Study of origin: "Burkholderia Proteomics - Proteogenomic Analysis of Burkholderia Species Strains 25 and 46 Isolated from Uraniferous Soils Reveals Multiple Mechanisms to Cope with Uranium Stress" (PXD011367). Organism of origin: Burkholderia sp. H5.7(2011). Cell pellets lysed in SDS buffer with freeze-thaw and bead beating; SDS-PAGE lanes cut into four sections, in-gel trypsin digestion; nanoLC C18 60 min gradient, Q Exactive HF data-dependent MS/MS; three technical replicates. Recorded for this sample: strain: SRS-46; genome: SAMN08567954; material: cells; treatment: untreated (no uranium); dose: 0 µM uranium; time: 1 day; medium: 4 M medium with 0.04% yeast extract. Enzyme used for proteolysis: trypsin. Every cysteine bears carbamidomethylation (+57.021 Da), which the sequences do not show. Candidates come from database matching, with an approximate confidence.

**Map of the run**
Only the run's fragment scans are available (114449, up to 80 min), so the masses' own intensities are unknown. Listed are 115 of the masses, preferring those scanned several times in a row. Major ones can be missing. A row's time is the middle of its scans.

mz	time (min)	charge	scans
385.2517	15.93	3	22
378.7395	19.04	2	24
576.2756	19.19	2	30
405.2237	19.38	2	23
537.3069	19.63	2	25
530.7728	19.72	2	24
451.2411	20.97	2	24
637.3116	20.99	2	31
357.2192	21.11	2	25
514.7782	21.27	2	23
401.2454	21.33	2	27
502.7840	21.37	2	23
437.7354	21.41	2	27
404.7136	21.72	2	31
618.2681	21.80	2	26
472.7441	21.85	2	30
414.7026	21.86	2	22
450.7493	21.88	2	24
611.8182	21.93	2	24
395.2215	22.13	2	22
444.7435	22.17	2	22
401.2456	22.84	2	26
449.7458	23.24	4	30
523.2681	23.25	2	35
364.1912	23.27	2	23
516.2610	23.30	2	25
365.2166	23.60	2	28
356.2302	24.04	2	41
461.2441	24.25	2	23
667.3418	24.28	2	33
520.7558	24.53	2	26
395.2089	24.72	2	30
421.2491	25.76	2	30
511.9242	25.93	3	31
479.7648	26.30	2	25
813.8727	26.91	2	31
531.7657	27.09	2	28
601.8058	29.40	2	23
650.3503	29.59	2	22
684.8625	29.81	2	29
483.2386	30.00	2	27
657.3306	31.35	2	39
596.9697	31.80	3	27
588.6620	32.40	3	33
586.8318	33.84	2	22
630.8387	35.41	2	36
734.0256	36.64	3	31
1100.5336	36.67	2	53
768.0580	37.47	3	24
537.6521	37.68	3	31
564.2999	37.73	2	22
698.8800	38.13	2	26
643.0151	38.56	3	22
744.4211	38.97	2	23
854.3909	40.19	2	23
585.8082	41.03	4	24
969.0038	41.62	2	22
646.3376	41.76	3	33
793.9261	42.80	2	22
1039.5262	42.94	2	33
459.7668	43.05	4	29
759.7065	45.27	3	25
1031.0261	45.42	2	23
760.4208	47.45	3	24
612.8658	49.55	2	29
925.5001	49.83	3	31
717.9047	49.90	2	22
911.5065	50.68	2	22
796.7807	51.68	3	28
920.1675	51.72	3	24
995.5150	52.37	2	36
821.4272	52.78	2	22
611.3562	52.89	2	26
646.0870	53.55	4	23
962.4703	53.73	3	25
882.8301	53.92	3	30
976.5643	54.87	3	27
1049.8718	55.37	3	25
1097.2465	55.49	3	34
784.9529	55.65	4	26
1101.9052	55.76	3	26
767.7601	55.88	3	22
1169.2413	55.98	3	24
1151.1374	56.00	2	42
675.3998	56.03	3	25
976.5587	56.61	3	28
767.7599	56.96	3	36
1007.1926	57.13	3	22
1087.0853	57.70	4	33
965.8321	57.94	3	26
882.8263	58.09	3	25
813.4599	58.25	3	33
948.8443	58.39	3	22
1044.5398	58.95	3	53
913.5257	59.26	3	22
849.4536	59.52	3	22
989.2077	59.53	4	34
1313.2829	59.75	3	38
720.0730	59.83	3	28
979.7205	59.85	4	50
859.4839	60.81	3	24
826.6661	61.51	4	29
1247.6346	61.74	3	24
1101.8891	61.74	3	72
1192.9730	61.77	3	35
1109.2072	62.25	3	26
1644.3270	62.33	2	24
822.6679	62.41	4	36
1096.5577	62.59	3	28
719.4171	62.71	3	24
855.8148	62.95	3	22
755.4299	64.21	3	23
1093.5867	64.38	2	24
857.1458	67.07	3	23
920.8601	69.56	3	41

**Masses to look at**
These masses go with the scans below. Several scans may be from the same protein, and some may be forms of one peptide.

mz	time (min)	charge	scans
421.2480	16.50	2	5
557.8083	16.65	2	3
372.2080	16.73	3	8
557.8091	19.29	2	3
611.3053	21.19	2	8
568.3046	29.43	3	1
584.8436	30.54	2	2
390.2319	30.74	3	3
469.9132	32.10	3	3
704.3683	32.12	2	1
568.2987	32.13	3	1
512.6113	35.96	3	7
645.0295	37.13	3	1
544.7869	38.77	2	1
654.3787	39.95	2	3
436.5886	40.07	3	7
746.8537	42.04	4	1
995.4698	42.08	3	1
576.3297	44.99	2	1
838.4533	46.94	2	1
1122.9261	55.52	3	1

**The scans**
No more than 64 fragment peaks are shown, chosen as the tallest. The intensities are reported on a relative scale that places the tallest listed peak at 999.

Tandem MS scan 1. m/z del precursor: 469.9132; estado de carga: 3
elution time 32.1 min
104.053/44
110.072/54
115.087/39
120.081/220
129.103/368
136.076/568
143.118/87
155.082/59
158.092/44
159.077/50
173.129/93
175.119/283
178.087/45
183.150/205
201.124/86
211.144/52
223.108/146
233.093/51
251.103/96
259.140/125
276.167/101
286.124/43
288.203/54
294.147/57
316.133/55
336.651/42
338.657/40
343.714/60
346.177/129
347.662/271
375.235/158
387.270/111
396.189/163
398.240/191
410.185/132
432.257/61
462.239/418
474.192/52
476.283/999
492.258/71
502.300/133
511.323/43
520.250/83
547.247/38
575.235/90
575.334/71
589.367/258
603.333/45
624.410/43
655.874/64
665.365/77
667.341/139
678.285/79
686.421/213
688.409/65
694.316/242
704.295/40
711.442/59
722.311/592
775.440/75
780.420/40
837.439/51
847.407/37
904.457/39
Possible identities:
#1 SDDRTFPITVTR (confident)
Ion assignments: imm(F) 120.081 | y1-NH3 158.092 | y1 175.119 | y2-NH3 259.140 | y2 276.167 | y6^2 343.714 | int TFP 346.177 | y3 375.235 | b7^2 410.185 | b4 474.192 | y4 476.283 | int DRTF 520.250 | y5 589.367 | y10^2 603.333 | y6 686.421 | a6 694.316 | b6-H2O 704.295 | b6 722.311

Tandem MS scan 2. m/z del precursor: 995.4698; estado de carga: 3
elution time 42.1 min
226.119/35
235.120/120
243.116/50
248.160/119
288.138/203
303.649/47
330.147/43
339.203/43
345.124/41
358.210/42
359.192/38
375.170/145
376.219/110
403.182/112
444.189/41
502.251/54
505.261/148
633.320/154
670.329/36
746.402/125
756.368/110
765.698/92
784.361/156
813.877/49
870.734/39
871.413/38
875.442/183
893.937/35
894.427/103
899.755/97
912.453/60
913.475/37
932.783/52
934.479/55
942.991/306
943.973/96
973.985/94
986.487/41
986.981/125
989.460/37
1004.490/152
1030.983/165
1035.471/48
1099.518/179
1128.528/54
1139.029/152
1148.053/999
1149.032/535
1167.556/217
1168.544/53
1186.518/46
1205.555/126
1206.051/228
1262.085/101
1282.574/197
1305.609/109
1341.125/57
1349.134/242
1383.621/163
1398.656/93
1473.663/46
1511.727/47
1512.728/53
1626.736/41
Possible identities:
#1 GMVSSLDPHSSFLDKTDYEELQEQTK (confident)
Ion assignments: int PH 235.120 | y2 248.160 | b3 288.138 | y3-H2O 358.210 | y3-NH3 359.192 | b4 375.170 | y3 376.219 | int SSLD 403.182 | b5-H2O 444.189 | y4 505.261 | y5 633.320 | y6 746.402 | y12^2 756.368 | y13^2 813.877 | y7 875.442 | y23^3 899.755 | y24^3 932.783 | y8-H2O 986.487 | prec-H2O^3 989.460 | y8 1004.490 | y17^2 1030.983 | y18^2 1099.518 | y19-H2O^2 1139.029 | y19^2 1148.053 | y9 1167.556 | y20^2 1205.555 | y20^2 isotope 1206.051 | y21^2 1262.085 | y10 1282.574 | y22^2 1305.609 | y23^2 1349.134 | y11 1383.621 | y24^2 1398.656 | b14 1473.663 | y12 1511.727 | y12 isotope 1512.728 | y13 1626.736

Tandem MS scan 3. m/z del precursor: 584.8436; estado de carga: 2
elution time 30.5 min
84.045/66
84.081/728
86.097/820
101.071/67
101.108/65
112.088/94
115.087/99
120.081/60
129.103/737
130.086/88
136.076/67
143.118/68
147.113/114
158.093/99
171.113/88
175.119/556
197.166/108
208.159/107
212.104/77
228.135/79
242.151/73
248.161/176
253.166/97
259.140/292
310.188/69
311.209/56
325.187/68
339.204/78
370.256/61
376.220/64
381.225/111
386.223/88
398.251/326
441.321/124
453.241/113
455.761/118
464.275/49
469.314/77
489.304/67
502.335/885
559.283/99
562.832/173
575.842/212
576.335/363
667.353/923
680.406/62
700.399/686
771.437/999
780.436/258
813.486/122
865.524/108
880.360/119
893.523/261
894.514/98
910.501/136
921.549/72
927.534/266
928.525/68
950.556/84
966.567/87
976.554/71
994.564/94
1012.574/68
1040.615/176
Possible identities:
#1 AGIRPGDLITR (confident)
Ion assignments: imm(L/I) 86.097 | a2 101.071 | imm(R-NH3) 112.088 | int GI-CO 143.118 | y1-NH3 158.093 | int GI 171.113 | y1 175.119 | b3 242.151 | y2-NH3 259.140 | a4 370.256 | b4-NH3 381.225 | y7^2 386.223 | b4 398.251 | y8-NH3^2 455.761 | y8^2 464.275 | y4 502.335 | prec-H2O^2 575.842 | prec-NH3^2 576.335 | b7 667.353 | y7 771.437 | b8 780.436 | a9 865.524 | b9 893.523 | y8 927.534 | b10-H2O 976.554 | b10 994.564 | y9 1040.615

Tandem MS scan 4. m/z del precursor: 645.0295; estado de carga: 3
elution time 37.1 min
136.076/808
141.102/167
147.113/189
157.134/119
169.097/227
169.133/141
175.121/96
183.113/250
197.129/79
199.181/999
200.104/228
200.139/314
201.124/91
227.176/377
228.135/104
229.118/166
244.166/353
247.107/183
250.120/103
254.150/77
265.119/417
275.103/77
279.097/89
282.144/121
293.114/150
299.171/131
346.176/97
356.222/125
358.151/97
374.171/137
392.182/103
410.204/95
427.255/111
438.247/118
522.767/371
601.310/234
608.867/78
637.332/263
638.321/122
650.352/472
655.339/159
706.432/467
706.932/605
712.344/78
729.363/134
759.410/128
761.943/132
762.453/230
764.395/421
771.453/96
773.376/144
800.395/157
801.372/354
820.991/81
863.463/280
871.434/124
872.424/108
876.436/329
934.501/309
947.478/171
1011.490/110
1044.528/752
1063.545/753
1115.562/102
Possible identities:
#1 EYVEPVDDKKLLTAAIK isolated at M+1 (doubtful)
Ion assignments: imm(Y) 136.076 | y1 147.113 | a2 265.119 | b2-H2O 275.103 | b2 293.114 | b3-H2O 374.171 | b3 392.182 | y13^2 706.432 | y13^2 isotope 706.932 | y14-H2O^2 761.943

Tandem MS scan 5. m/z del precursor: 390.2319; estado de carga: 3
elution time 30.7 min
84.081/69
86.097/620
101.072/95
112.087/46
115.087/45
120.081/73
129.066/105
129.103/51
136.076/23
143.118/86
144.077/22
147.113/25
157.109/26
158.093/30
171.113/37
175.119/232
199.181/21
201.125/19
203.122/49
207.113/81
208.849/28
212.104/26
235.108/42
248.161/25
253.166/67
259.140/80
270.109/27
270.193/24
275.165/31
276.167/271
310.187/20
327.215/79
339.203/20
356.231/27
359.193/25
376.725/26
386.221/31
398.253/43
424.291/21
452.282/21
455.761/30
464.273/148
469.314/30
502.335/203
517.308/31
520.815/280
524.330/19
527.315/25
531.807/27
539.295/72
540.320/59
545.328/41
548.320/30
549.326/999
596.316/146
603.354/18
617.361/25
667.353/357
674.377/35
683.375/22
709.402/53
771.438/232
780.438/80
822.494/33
The same neutral mass as scan 3, at another charge and at about the same time. Recurring here: that scan's b4, b7, b8, y1, y4, y7, y7^2 and y8^2.
Possible identities:
#1 AGIRPGDLITR (confident)
Ion assignments: imm(L/I) 86.097 | a2 101.072 | imm(R-NH3) 112.087 | b2 129.066 | int GI-CO 143.118 | y1-H2O 157.109 | y1-NH3 158.093 | int GI 171.113 | y1 175.119 | y2-NH3 259.140 | int PGD 270.109 | int IR 270.193 | y2 276.167 | int GIR 327.215 | y7^2 386.221 | b4 398.253 | y8-NH3^2 455.761 | y8^2 464.273 | y4 502.335 | y9^2 520.815 | y10-H2O^2 540.320 | y10^2 549.326 | y5 617.361 | b7 667.353 | y7 771.438 | b8 780.438

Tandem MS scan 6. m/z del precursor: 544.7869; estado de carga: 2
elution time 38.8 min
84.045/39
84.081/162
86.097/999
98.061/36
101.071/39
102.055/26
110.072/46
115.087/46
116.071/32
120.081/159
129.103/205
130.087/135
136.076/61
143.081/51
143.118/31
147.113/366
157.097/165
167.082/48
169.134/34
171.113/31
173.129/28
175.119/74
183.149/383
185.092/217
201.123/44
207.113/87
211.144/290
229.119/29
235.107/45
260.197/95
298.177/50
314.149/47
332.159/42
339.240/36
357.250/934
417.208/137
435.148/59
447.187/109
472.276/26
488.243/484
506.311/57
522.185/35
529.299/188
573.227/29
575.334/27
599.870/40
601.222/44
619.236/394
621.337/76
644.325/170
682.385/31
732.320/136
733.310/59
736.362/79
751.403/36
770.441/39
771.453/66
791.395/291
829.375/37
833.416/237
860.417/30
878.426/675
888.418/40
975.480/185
Possible identities:
#1 LPSFDGDPLK (confident)
Ion assignments: imm(K-NH3) 84.081 | imm(L/I) 86.097 | imm(F) 120.081 | y1-H2O 129.103 | y1-NH3 130.087 | y1 147.113 | int PS-CO 157.097 | int PS-H2O 167.082 | a2 183.149 | int PS 185.092 | int SF-CO 207.113 | b2 211.144 | int SF 235.107 | y2 260.197 | b3 298.177 | int PSF-H2O 314.149 | int PSF 332.159 | y3-H2O 339.240 | y3 357.250 | int PSFD 447.187 | y4 472.276 | y9^2 488.243 | y5 529.299 | int PSFDGD 619.236 | y6 644.325 | b7 732.320 | y7 791.395 | b8 829.375 | y8-H2O 860.417 | y8 878.426 | y9 975.480

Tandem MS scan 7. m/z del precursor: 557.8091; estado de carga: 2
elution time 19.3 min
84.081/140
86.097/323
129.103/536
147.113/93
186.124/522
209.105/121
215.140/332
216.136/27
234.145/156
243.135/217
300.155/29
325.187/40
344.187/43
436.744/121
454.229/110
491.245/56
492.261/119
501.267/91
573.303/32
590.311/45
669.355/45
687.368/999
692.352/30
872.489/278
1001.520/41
Possible identities:
#1 LEGKPVQESK (confident)
Ion assignments: imm(K-NH3) 84.081 | imm(L/I) 86.097 | y1-H2O 129.103 | y1 147.113 | int GK 186.124 | a2 215.140 | y2-H2O 216.136 | y2 234.145 | b2 243.135 | b3 300.155 | int PVQ 325.187 | y6^2 344.187 | y8^2 436.744 | int PVQE 454.229 | y4 491.245 | y9-H2O^2 492.261 | y9^2 501.267 | y5 590.311 | y6-H2O 669.355 | y6 687.368 | y8 872.489 | y9 1001.520

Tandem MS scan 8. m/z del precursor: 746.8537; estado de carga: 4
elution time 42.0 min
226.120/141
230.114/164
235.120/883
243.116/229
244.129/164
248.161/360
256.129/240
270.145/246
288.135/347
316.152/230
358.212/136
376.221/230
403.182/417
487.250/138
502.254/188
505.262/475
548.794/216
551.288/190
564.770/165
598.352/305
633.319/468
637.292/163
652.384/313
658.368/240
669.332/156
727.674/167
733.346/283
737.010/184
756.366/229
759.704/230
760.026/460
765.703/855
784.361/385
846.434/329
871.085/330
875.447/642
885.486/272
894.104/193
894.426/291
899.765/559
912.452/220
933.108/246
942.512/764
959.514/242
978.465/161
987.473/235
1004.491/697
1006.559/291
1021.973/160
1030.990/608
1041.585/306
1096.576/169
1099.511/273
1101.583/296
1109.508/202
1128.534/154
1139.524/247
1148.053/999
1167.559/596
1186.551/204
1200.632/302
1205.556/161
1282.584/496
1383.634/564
The same neutral mass as scan 2, in a different charge state and at about the same time. Shared peaks include that scan's y10, y11, y12^2, y17^2, y18^2, y19^2, y20^2 and y23^3.
Possible identities:
#1 GMVSSLDPHSSFLDKTDYEELQEQTK (confident)
Ion assignments: int QT 230.114 | int PH 235.120 | y4-H2O^2 244.129 | y2 248.161 | b3 288.135 | int SLD 316.152 | y3-H2O 358.212 | y3 376.221 | int SSLD 403.182 | y4-H2O 487.250 | y4 505.262 | y5 633.319 | int PHSSFL 669.332 | y18^3 733.346 | y12^2 756.366 | y19^3 765.703 | y7 875.447 | y23^3 899.765 | y16-H2O^2 978.465 | y16^2 987.473 | y8 1004.491 | y17-H2O^2 1021.973 | y17^2 1030.990 | y18^2 1099.511 | y19-NH3^2 1139.524 | y19^2 1148.053 | y9 1167.559 | y20^2 1205.556 | y10 1282.584 | y11 1383.634

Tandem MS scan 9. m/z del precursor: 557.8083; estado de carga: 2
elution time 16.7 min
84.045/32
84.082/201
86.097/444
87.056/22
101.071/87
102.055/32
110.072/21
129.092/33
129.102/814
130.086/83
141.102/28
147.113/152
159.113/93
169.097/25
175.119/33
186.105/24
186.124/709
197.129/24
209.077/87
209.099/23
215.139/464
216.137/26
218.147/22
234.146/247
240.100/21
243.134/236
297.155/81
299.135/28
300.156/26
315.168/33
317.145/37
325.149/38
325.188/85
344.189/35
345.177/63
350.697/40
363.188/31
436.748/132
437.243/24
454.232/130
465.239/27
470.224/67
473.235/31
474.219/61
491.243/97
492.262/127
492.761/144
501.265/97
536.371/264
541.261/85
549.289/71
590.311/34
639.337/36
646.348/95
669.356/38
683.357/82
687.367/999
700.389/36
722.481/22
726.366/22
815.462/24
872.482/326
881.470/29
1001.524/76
Same precursor as scan 7, but 3 min earlier. The peaks in common include scan 7's y4, y5, y6, y6^2, y8, y8^2, y9 and y9^2.
Possible identities:
#1 LEGKPVQESK (confident)
Ion assignments: imm(E-H2O) 84.045 | imm(K-NH3) 84.082 | imm(L/I) 86.097 | imm(Q) 101.071 | imm(E) 102.055 | y1-H2O 129.102 | y1-NH3 130.086 | y1 147.113 | int GK 186.124 | int PV 197.129 | a2 215.139 | y2-H2O 216.137 | y2 234.146 | b2 243.134 | int EGK-H2O 297.155 | b3 300.156 | int EGK 315.168 | int PVQ 325.188 | y6^2 344.189 | y3-H2O 345.177 | y3 363.188 | y8^2 436.748 | int PVQE 454.232 | y4-H2O 473.235 | y4-NH3 474.219 | y4 491.243 | y9-H2O^2 492.262 | y9-NH3^2 492.761 | y9^2 501.265 | int PVQES 541.261 | prec-NH3^2 549.289 | y5 590.311 | y6-H2O 669.356 | y6 687.367 | y7 815.462 | y8 872.482 | b8 881.470 | y9 1001.524

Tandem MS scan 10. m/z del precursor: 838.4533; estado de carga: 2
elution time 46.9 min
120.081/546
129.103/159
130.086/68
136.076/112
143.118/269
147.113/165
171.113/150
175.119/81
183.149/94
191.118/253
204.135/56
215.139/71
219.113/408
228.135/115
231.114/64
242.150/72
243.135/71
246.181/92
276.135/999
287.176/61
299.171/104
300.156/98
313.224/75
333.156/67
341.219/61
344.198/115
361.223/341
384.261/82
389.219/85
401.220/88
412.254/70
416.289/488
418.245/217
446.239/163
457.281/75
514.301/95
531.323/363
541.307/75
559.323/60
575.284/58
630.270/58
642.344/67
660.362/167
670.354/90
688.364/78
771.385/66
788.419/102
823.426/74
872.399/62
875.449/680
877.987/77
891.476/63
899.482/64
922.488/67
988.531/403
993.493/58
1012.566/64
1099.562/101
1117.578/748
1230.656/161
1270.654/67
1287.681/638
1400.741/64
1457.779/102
Possible identities:
#1 FAGLGIEISQEDGLVK (confident)
Ion assignments: imm(F) 120.081 | y1-H2O 129.103 | y1-NH3 130.086 | int GL-CO 143.118 | y1 147.113 | int GL 171.113 | a2 191.118 | int IE-CO 215.139 | b2 219.113 | int GLG 228.135 | int AGL 242.150 | int IE 243.135 | y2 246.181 | b3 276.135 | int AGLG 299.171 | int GIE 300.156 | int GLGI 341.219 | a4 361.223 | b4 389.219 | y4 416.289 | a5 418.245 | b5 446.239 | y5 531.323 | b6-H2O 541.307 | b6 559.323 | y6-H2O 642.344 | y6 660.362 | b7-H2O 670.354 | b7 688.364 | y7-NH3 771.385 | y7 788.419 | y8 875.449 | y9 988.531 | y10-H2O 1099.562 | y10 1117.578 | y11 1230.656 | y12-NH3 1270.654 | y12 1287.681 | y14 1457.779

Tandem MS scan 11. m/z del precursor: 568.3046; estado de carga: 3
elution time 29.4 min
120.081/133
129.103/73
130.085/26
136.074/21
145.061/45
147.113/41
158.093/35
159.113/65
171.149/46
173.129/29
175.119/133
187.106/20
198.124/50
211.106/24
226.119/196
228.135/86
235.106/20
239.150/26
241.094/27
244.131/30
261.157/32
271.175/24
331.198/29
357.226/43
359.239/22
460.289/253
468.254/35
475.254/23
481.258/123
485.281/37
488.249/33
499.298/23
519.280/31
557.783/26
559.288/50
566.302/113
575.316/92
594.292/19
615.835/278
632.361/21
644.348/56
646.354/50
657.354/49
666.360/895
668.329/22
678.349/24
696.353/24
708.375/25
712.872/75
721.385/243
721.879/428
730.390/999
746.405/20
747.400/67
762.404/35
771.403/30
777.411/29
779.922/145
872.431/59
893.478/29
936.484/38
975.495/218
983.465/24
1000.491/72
Possible identities:
#1 GSVQTVRPMTADTALR (confident)
Ion assignments: b2 145.061 | y1-NH3 158.093 | int SV-CO 159.113 | y1 175.119 | int SV 187.106 | b3-H2O 226.119 | int VQ 228.135 | b3 244.131 | y2-NH3 271.175 | int TVR 357.226 | y3 359.239 | y4 460.289 | int QTVR 485.281 | y9^2 488.249 | y10-NH3^2 557.783 | y10^2 566.302 | y5 575.316 | y11^2 615.835 | y6 646.354 | y12-H2O^2 657.354 | y12^2 666.360 | y13-H2O^2 721.385 | y13-NH3^2 721.879 | y13^2 730.390 | y7 747.400 | y14-NH3^2 771.403 | y14^2 779.922 | y9 975.495

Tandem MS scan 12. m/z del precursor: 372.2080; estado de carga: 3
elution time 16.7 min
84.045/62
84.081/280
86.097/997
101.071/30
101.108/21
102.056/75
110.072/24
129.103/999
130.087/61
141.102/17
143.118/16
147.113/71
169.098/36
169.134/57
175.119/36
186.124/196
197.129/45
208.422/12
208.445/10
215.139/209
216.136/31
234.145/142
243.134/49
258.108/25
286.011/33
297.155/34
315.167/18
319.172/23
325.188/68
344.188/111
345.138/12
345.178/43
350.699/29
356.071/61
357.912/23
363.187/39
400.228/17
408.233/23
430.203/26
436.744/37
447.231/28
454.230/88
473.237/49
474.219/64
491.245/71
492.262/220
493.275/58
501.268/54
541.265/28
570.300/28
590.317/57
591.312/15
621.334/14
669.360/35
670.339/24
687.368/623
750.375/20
Same neutral mass as scan 9, at another charge and at about the same time. Shared peaks include scan 9's y2, y3, y4, y5, y6, y6^2, y8^2 and y9^2.
Possible identities:
#1 LEGKPVQESK (confident)
Ion assignments: imm(E-H2O) 84.045 | imm(K-NH3) 84.081 | imm(L/I) 86.097 | imm(Q) 101.071 | imm(K) 101.108 | imm(E) 102.056 | y1-H2O 129.103 | y1-NH3 130.087 | y1 147.113 | int PV-CO 169.134 | int GK 186.124 | int PV 197.129 | a2 215.139 | y2-H2O 216.136 | y2 234.145 | b2 243.134 | int QE 258.108 | int EGK-H2O 297.155 | int EGK 315.167 | int PVQ 325.188 | y6^2 344.188 | y3-H2O 345.178 | y3 363.187 | y7^2 408.233 | y8^2 436.744 | int PVQE 454.230 | y4-H2O 473.237 | y4-NH3 474.219 | y4 491.245 | y9-H2O^2 492.262 | y9^2 501.268 | int PVQES 541.265 | y5 590.317 | y6-H2O 669.360 | y6-NH3 670.339 | y6 687.368

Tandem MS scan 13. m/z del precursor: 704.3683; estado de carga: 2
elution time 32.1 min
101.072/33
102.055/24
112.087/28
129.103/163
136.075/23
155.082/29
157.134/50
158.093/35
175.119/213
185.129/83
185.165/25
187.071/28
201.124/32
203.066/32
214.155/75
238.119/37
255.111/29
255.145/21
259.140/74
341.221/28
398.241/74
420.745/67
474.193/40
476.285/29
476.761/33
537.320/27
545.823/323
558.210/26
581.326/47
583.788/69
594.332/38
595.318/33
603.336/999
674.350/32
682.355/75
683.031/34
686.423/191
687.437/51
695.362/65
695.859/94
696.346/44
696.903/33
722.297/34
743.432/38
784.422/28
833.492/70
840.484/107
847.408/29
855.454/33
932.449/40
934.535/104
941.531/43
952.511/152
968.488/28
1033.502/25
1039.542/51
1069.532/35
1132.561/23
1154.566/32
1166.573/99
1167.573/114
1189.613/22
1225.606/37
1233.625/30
Same neutral mass as scan 1, in a different charge state and at about the same time. Recurring here: scan 1's b4, b6, y1, y4, y6 and y10^2.
Possible identities:
#1 SDDRTFPITVTR (confident)
Ion assignments: imm(R-NH3) 112.087 | y1-NH3 158.093 | y1 175.119 | int TV 201.124 | b2 203.066 | y2-NH3 259.140 | b4 474.193 | y4 476.285 | y9^2 545.823 | b5-NH3 558.210 | y10-H2O^2 594.332 | y10^2 603.336 | y6 686.423 | prec-H2O^2 695.362 | prec-NH3^2 695.859 | b6 722.297 | y7 833.492 | b8 932.449 | y8 934.535 | b9 1033.502 | b10 1132.561 | b11 1233.625

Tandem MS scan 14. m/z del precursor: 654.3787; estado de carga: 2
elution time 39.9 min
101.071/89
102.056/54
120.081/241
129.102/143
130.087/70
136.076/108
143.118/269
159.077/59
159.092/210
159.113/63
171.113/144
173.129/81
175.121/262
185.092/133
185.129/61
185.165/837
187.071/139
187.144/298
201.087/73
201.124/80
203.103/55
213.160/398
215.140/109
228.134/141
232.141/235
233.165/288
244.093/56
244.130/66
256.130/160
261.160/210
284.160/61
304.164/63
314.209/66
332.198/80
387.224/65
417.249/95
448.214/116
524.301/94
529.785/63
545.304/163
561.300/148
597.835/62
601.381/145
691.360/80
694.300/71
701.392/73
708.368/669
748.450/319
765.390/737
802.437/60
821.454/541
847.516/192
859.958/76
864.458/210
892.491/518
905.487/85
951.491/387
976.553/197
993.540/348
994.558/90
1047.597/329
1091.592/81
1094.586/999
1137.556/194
Possible identities:
#1 LFAEVFGQIKR (confident)
Ion assignments: imm(Q) 101.071 | imm(E) 102.056 | imm(F) 120.081 | y1 175.121 | a2 233.165 | b2 261.160 | b3 332.198 | y9^2 524.301 | y10^2 597.835 | y5 601.381 | y6 748.450 | y7 847.516 | y8 976.553 | y9 1047.597
Probable second peptide in the scan: GLGESVGFITDGR/2 at m/z 654.34, with b2 171.113 | b3 228.134 | y2 232.141 | y4 448.214 | y5 561.300 | y6 708.368 | y7 765.390 | y8 864.458 | y9 951.491 | y11 1137.556

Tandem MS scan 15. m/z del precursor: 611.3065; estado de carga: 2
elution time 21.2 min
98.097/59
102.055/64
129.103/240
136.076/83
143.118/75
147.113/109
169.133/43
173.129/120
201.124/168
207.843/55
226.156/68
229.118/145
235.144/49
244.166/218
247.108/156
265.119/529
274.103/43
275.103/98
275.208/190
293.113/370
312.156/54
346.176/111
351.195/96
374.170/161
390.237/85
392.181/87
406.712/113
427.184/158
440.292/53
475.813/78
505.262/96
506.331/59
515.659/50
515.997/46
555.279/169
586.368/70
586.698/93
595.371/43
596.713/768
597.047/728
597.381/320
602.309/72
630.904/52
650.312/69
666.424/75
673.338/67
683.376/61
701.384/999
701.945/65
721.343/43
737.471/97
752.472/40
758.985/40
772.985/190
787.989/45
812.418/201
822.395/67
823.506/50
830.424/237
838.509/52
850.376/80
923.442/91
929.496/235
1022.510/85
Possible identities:
#1 EYVEPVDDKK (confident)
Ion assignments: a1 102.055 | y1-H2O 129.103 | imm(Y) 136.076 | y1 147.113 | int VE 229.118 | a2 265.119 | b2-H2O 275.103 | y2 275.208 | b2 293.113 | int PVD 312.156 | y6^2 351.195 | b3-H2O 374.170 | y3 390.237 | b3 392.181 | y7-H2O^2 406.712 | int PVDD 427.184 | y4 505.262 | int PVDDK 555.279 | y6-H2O 683.376 | y6 701.384 | y7-H2O 812.418 | y7 830.424 | y8 929.496
Probable second peptide in the scan: TVVTTAGTTSER/2 at m/z 611.82, with b2 201.124 | y6 650.312 | y7 721.343 | y8 822.395 | y9 923.442 | y10 1022.510

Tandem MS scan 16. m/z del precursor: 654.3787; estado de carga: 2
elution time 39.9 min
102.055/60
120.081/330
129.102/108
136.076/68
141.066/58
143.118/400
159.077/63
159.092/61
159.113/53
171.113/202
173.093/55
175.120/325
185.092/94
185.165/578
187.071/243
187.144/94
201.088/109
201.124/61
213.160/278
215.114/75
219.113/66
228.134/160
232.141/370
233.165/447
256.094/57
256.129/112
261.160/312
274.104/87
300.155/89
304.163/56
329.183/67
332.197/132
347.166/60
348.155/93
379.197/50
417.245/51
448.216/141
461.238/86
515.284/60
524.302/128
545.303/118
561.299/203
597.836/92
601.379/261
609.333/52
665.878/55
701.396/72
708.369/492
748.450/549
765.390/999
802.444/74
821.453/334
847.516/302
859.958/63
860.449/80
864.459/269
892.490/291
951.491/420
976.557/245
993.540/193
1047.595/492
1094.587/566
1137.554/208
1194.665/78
The same precursor as scan 14 and at about the same time. Recurring here: that scan's y1, y5, y6, y7, y8, y9, y9^2 and y10^2.
Possible identities:
#1 LFAEVFGQIKR (confident)
Ion assignments: imm(E) 102.055 | imm(F) 120.081 | y1 175.120 | a2 233.165 | b2 261.160 | int AEV 300.155 | int VFG 304.163 | b3 332.197 | int FAE 348.155 | b4 461.238 | y9^2 524.302 | y10^2 597.836 | y5 601.379 | y6 748.450 | y7 847.516 | y8 976.557 | y9 1047.595 | y10 1194.665
Probable second peptide in the scan: GLGESVGFITDGR/2 at m/z 654.34, with b2 171.113 | b3 228.134 | y2 232.141 | y3 347.166 | y4 448.216 | y5 561.299 | y6 708.369 | y7 765.390 | b9 860.449 | y8 864.459 | y9 951.491 | y11 1137.554

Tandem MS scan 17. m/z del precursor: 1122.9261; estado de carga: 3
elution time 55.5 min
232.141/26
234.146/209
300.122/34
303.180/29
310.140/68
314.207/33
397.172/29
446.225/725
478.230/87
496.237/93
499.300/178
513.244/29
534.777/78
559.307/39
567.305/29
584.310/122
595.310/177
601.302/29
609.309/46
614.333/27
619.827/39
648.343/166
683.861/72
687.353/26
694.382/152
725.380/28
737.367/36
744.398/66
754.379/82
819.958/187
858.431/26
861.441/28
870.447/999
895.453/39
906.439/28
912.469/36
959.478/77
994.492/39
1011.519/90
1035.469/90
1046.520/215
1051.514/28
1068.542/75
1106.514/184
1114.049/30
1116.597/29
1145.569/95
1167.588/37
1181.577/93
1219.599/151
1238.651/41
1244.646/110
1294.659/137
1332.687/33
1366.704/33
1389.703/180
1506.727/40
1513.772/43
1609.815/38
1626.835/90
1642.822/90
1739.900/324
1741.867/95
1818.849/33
Possible identities:
#1 NNGGGLLQSAVGVAGAFLPPDSVVVSTNGQIPDSK isolated at M+1 (confident)
Ion assignments: y2 234.146 | int PPD 310.140 | int PPDS 397.172 | y4 446.225 | int PPDSV 496.237 | b6 513.244 | y5 559.307 | int PPDSVV 595.310 | b7-NH3 609.309 | y6 687.353 | b8-NH3 737.367 | y7 744.398 | b8 754.379 | y8 858.431 | y17-H2O^2 861.441 | y17^2 870.447 | b10 912.469 | y9 959.478 | b11-NH3 994.492 | b11 1011.519 | y10 1046.520 | b12-NH3 1051.514 | b12 1068.542 | prec-H2O^3 1116.597 | y11 1145.569 | b14 1238.651 | y12 1244.646 | b16 1366.704 | b17 1513.772 | b18-NH3 1609.815 | b18 1626.835 | y16 1642.822 | y17 1739.900

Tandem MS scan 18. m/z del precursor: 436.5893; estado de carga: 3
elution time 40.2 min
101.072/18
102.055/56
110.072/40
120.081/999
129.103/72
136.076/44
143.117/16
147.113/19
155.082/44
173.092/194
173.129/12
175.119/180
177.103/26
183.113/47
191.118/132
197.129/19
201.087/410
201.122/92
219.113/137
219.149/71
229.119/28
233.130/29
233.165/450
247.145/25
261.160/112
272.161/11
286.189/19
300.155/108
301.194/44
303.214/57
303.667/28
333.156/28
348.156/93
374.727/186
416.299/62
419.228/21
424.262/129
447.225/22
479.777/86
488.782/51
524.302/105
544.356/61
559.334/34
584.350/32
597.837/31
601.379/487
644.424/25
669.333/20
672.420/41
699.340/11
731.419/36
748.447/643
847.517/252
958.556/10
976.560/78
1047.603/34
Same neutral mass as scan 14, in a different charge state and at about the same time. The peaks in common include that scan's y1, y5, y6, y7, y8, y9, y9^2 and y10^2.
Possible identities:
#1 LFAEVFGQIKR (confident)
Ion assignments: imm(Q) 101.072 | imm(E) 102.055 | imm(F) 120.081 | int AE-CO 173.092 | y1 175.119 | int FA-CO 191.118 | int AE 201.087 | int EV-CO 201.122 | int FA 219.113 | int VF-CO 219.149 | int EV 229.119 | a2 233.165 | int VF 247.145 | b2 261.160 | y2-NH3 286.189 | int AEV 300.155 | y5^2 301.194 | y2 303.214 | int FGQ 333.156 | int FAE 348.156 | y6^2 374.727 | y3 416.299 | y7^2 424.262 | int FAEV 447.225 | y8-H2O^2 479.777 | y8^2 488.782 | y9^2 524.302 | y4 544.356 | y5-NH3 584.350 | y10^2 597.837 | y5 601.379 | y6-NH3 731.419 | y6 748.447 | y7 847.517 | y8-H2O 958.556 | y8 976.560 | y9 1047.603

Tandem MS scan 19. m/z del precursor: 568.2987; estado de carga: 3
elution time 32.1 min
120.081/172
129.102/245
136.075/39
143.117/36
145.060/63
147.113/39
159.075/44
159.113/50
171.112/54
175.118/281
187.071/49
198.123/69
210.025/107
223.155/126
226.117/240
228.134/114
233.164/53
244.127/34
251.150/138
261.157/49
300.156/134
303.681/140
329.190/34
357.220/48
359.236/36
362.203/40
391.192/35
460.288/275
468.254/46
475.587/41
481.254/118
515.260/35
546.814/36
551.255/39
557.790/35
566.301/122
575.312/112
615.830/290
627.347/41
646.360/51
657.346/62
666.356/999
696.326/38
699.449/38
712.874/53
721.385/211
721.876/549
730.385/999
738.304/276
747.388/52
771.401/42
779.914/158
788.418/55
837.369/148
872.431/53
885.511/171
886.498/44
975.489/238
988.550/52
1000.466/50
The same precursor as scan 11, but 3 min later. Shared peaks include scan 11's y5, y7, y9, y10^2, y11^2, y12^2, y13^2 and y14^2.
Possible identities:
#1 GSVQTVRPMTADTALR (confident)
Ion assignments: b2 145.060 | int AD-CO 159.075 | y1 175.118 | int AD 187.071 | b3-H2O 226.117 | int VQ 228.134 | b3 244.127 | int TVR 357.220 | y3 359.236 | y4 460.288 | y10-NH3^2 557.790 | y10^2 566.301 | y5 575.312 | y11^2 615.830 | y12-H2O^2 657.346 | y12^2 666.356 | y13-H2O^2 721.385 | y13-NH3^2 721.876 | y13^2 730.385 | y7 747.388 | y14-NH3^2 771.401 | y14^2 779.914 | y9 975.489

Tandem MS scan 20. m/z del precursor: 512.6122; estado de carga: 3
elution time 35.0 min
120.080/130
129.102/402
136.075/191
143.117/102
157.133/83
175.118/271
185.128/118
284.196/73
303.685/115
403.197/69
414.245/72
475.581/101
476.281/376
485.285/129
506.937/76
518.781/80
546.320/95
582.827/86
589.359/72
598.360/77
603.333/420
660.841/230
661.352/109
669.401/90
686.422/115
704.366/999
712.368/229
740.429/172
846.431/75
Compared with scan 13, this peptide measures about 128.09 Da heavier. The peaks in common include that scan's y1, y4, y6 and y10^2.
Possible identities:
#1 KSDDRTFPITVTR (confident)
Ion assignments: imm(F) 120.080 | y1 175.118 | y4 476.281 | prec-NH3^3 506.937 | y5 589.359 | y10^2 603.333 | y11^2 660.841 | y6-NH3 669.401 | y6 686.422 | y12^2 704.366

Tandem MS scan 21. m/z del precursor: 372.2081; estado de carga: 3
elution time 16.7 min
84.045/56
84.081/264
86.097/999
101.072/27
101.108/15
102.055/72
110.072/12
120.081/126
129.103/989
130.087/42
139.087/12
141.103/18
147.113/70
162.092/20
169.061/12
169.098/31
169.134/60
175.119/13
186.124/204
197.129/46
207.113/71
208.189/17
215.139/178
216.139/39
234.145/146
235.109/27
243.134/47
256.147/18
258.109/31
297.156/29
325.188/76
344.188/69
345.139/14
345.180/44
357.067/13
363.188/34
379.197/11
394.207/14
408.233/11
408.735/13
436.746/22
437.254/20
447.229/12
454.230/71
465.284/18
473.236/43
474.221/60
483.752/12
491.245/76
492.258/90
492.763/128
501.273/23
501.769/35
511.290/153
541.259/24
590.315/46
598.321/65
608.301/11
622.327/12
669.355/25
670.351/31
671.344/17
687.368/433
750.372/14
Same precursor as scan 12 and at about the same time. Recurring here: scan 12's y2, y3, y4, y5, y6, y6^2, y7^2 and y8^2.
Possible identities:
#1 LEGKPVQESK (confident)
Ion assignments: imm(E-H2O) 84.045 | imm(K-NH3) 84.081 | imm(L/I) 86.097 | imm(Q) 101.072 | imm(K) 101.108 | imm(E) 102.055 | y1-H2O 129.103 | y1-NH3 130.087 | y1 147.113 | int PV-CO 169.134 | int GK 186.124 | int PV 197.129 | a2 215.139 | y2 234.145 | b2 243.134 | int QE 258.109 | int PVQ 325.188 | y6^2 344.188 | int QES 345.139 | y3-H2O 345.180 | y3 363.188 | y7^2 408.233 | y8^2 436.746 | int PVQE 454.230 | y4-H2O 473.236 | y4-NH3 474.221 | y4 491.245 | y9-H2O^2 492.258 | int PVQES 541.259 | y5 590.315 | y6-H2O 669.355 | y6 687.368

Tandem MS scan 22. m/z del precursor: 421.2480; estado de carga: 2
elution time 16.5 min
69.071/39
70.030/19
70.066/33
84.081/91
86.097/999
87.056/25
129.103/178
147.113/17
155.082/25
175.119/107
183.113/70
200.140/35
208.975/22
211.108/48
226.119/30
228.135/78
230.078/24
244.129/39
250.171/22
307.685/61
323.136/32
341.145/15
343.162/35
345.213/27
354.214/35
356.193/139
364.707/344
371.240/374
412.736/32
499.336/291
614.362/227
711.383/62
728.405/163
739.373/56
Possible identities:
#1 INDKPVR (confident)
Ion assignments: imm(P) 70.066 | imm(K-NH3) 84.081 | imm(L/I) 86.097 | imm(N) 87.056 | y1 175.119 | a2 200.140 | b2-NH3 211.108 | b2 228.135 | int ND 230.078 | int DK 244.129 | y4^2 250.171 | y5^2 307.685 | b3 343.162 | y3-NH3 354.214 | y6-NH3^2 356.193 | y6^2 364.707 | y3 371.240 | prec-NH3^2 412.736 | y4 499.336 | y5 614.362 | y6-NH3 711.383 | y6 728.405

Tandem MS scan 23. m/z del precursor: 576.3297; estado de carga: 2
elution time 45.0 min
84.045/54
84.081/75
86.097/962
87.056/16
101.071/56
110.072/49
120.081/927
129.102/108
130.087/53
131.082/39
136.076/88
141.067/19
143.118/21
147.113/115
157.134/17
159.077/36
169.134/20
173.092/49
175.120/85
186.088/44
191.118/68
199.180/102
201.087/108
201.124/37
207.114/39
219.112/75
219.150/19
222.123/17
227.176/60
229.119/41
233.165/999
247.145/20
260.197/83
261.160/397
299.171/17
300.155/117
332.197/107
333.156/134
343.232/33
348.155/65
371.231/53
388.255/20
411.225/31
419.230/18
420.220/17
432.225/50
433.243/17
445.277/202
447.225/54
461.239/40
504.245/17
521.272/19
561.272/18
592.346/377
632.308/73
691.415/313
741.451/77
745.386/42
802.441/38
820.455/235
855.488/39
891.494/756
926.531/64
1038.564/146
Against scan 14, the neutral mass is about 156.10 Da lighter. The peaks in common include that scan's b2 and b3. Shifted by that mass: that scan's y5 to 445.277 (y4 here), y6 to 592.346 (y5 here), y7 to 691.415 (y6 here), y8 to 820.455 (y7 here), y9 to 891.494 (y8 here).
Possible identities:
#1 LFAEVFGQIK (confident)
Ion assignments: imm(E-H2O) 84.045 | imm(K-NH3) 84.081 | imm(L/I) 86.097 | imm(Q) 101.071 | imm(F) 120.081 | y1-H2O 129.102 | y1-NH3 130.087 | y1 147.113 | int AE-CO 173.092 | int GQ 186.088 | int FA-CO 191.118 | int AE 201.087 | int EV-CO 201.124 | int FA 219.112 | int VF-CO 219.150 | int EV 229.119 | a2 233.165 | int VF 247.145 | y2 260.197 | b2 261.160 | int GQI 299.171 | int AEV 300.155 | b3 332.197 | int FGQ 333.156 | int FAE 348.155 | y3-NH3 371.231 | y3 388.255 | int VFGQ 432.225 | a4 433.243 | y4 445.277 | int FAEV 447.225 | b4 461.239 | y5 592.346 | y6 691.415 | y7-H2O 802.441 | y7 820.455 | y8 891.494 | y9 1038.564

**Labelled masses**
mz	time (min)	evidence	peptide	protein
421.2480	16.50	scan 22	INDKPVR	Peptidase S41 (A0AAU8UZ78)
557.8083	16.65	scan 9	LEGKPVQESK	a variant or close relative of Peptidase S41 (A0AAU8UZ78)
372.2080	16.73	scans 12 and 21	LEGKPVQESK	a variant or close relative of Peptidase S41 (A0AAU8UZ78)
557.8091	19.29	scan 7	LEGKPVQESK	a variant or close relative of Peptidase S41 (A0AAU8UZ78)
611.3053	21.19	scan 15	EYVEPVDDKK	Peptidase S41 (A0AAU8UZ78)
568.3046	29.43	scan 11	GSVQTVRPMTADTALR	Peptidase S41 (A0AAU8UZ78)
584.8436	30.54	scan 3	AGIRPGDLITR	Peptidase S41 (A0AAU8UZ78)
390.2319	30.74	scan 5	AGIRPGDLITR	Peptidase S41 (A0AAU8UZ78)
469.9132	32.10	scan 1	SDDRTFPITVTR	Peptidase S41 (A0AAU8UZ78)
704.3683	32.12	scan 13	SDDRTFPITVTR	Peptidase S41 (A0AAU8UZ78)
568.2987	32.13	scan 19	GSVQTVRPMTADTALR	Peptidase S41 (A0AAU8UZ78)
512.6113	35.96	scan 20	KSDDRTFPITVTR	Peptidase S41 (A0AAU8UZ78)
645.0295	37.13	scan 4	EYVEPVDDKKLLTAAIK isolated at M+1 (only a guess)	Peptidase S41 (A0AAU8UZ78), if the peptide is right
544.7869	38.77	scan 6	LPSFDGDPLK	Peptidase S41 (A0AAU8UZ78)
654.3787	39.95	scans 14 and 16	LFAEVFGQIKR	Peptidase S41 (A0AAU8UZ78)
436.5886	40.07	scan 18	LFAEVFGQIKR	Peptidase S41 (A0AAU8UZ78)
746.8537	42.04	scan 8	GMVSSLDPHSSFLDKTDYEELQEQTK	Peptidase S41 (A0AAU8UZ78)
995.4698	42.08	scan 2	GMVSSLDPHSSFLDKTDYEELQEQTK	Peptidase S41 (A0AAU8UZ78)
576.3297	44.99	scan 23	LFAEVFGQIK	Peptidase S41 (A0AAU8UZ78)
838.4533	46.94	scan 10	FAGLGIEISQEDGLVK	Peptidase S41 (A0AAU8UZ78)
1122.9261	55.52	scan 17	NNGGGLLQSAVGVAGAFLPPDSVVVSTNGQIPDSK isolated at M+1	Peptidase S41 (A0AAU8UZ78)

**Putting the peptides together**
- Scans 1, 2, 3, 5, 6, 7, 8, 9, 10, 11, 12, 13, 14, 15, 16, 17, 18, 19, 20, 21, 22 and 23: 13 peptides of Peptidase S41 (WK67_18715, A0AAU8UZ78, Burkholderia ubonensis) or of its close relatives. Scan 4 may belong here too.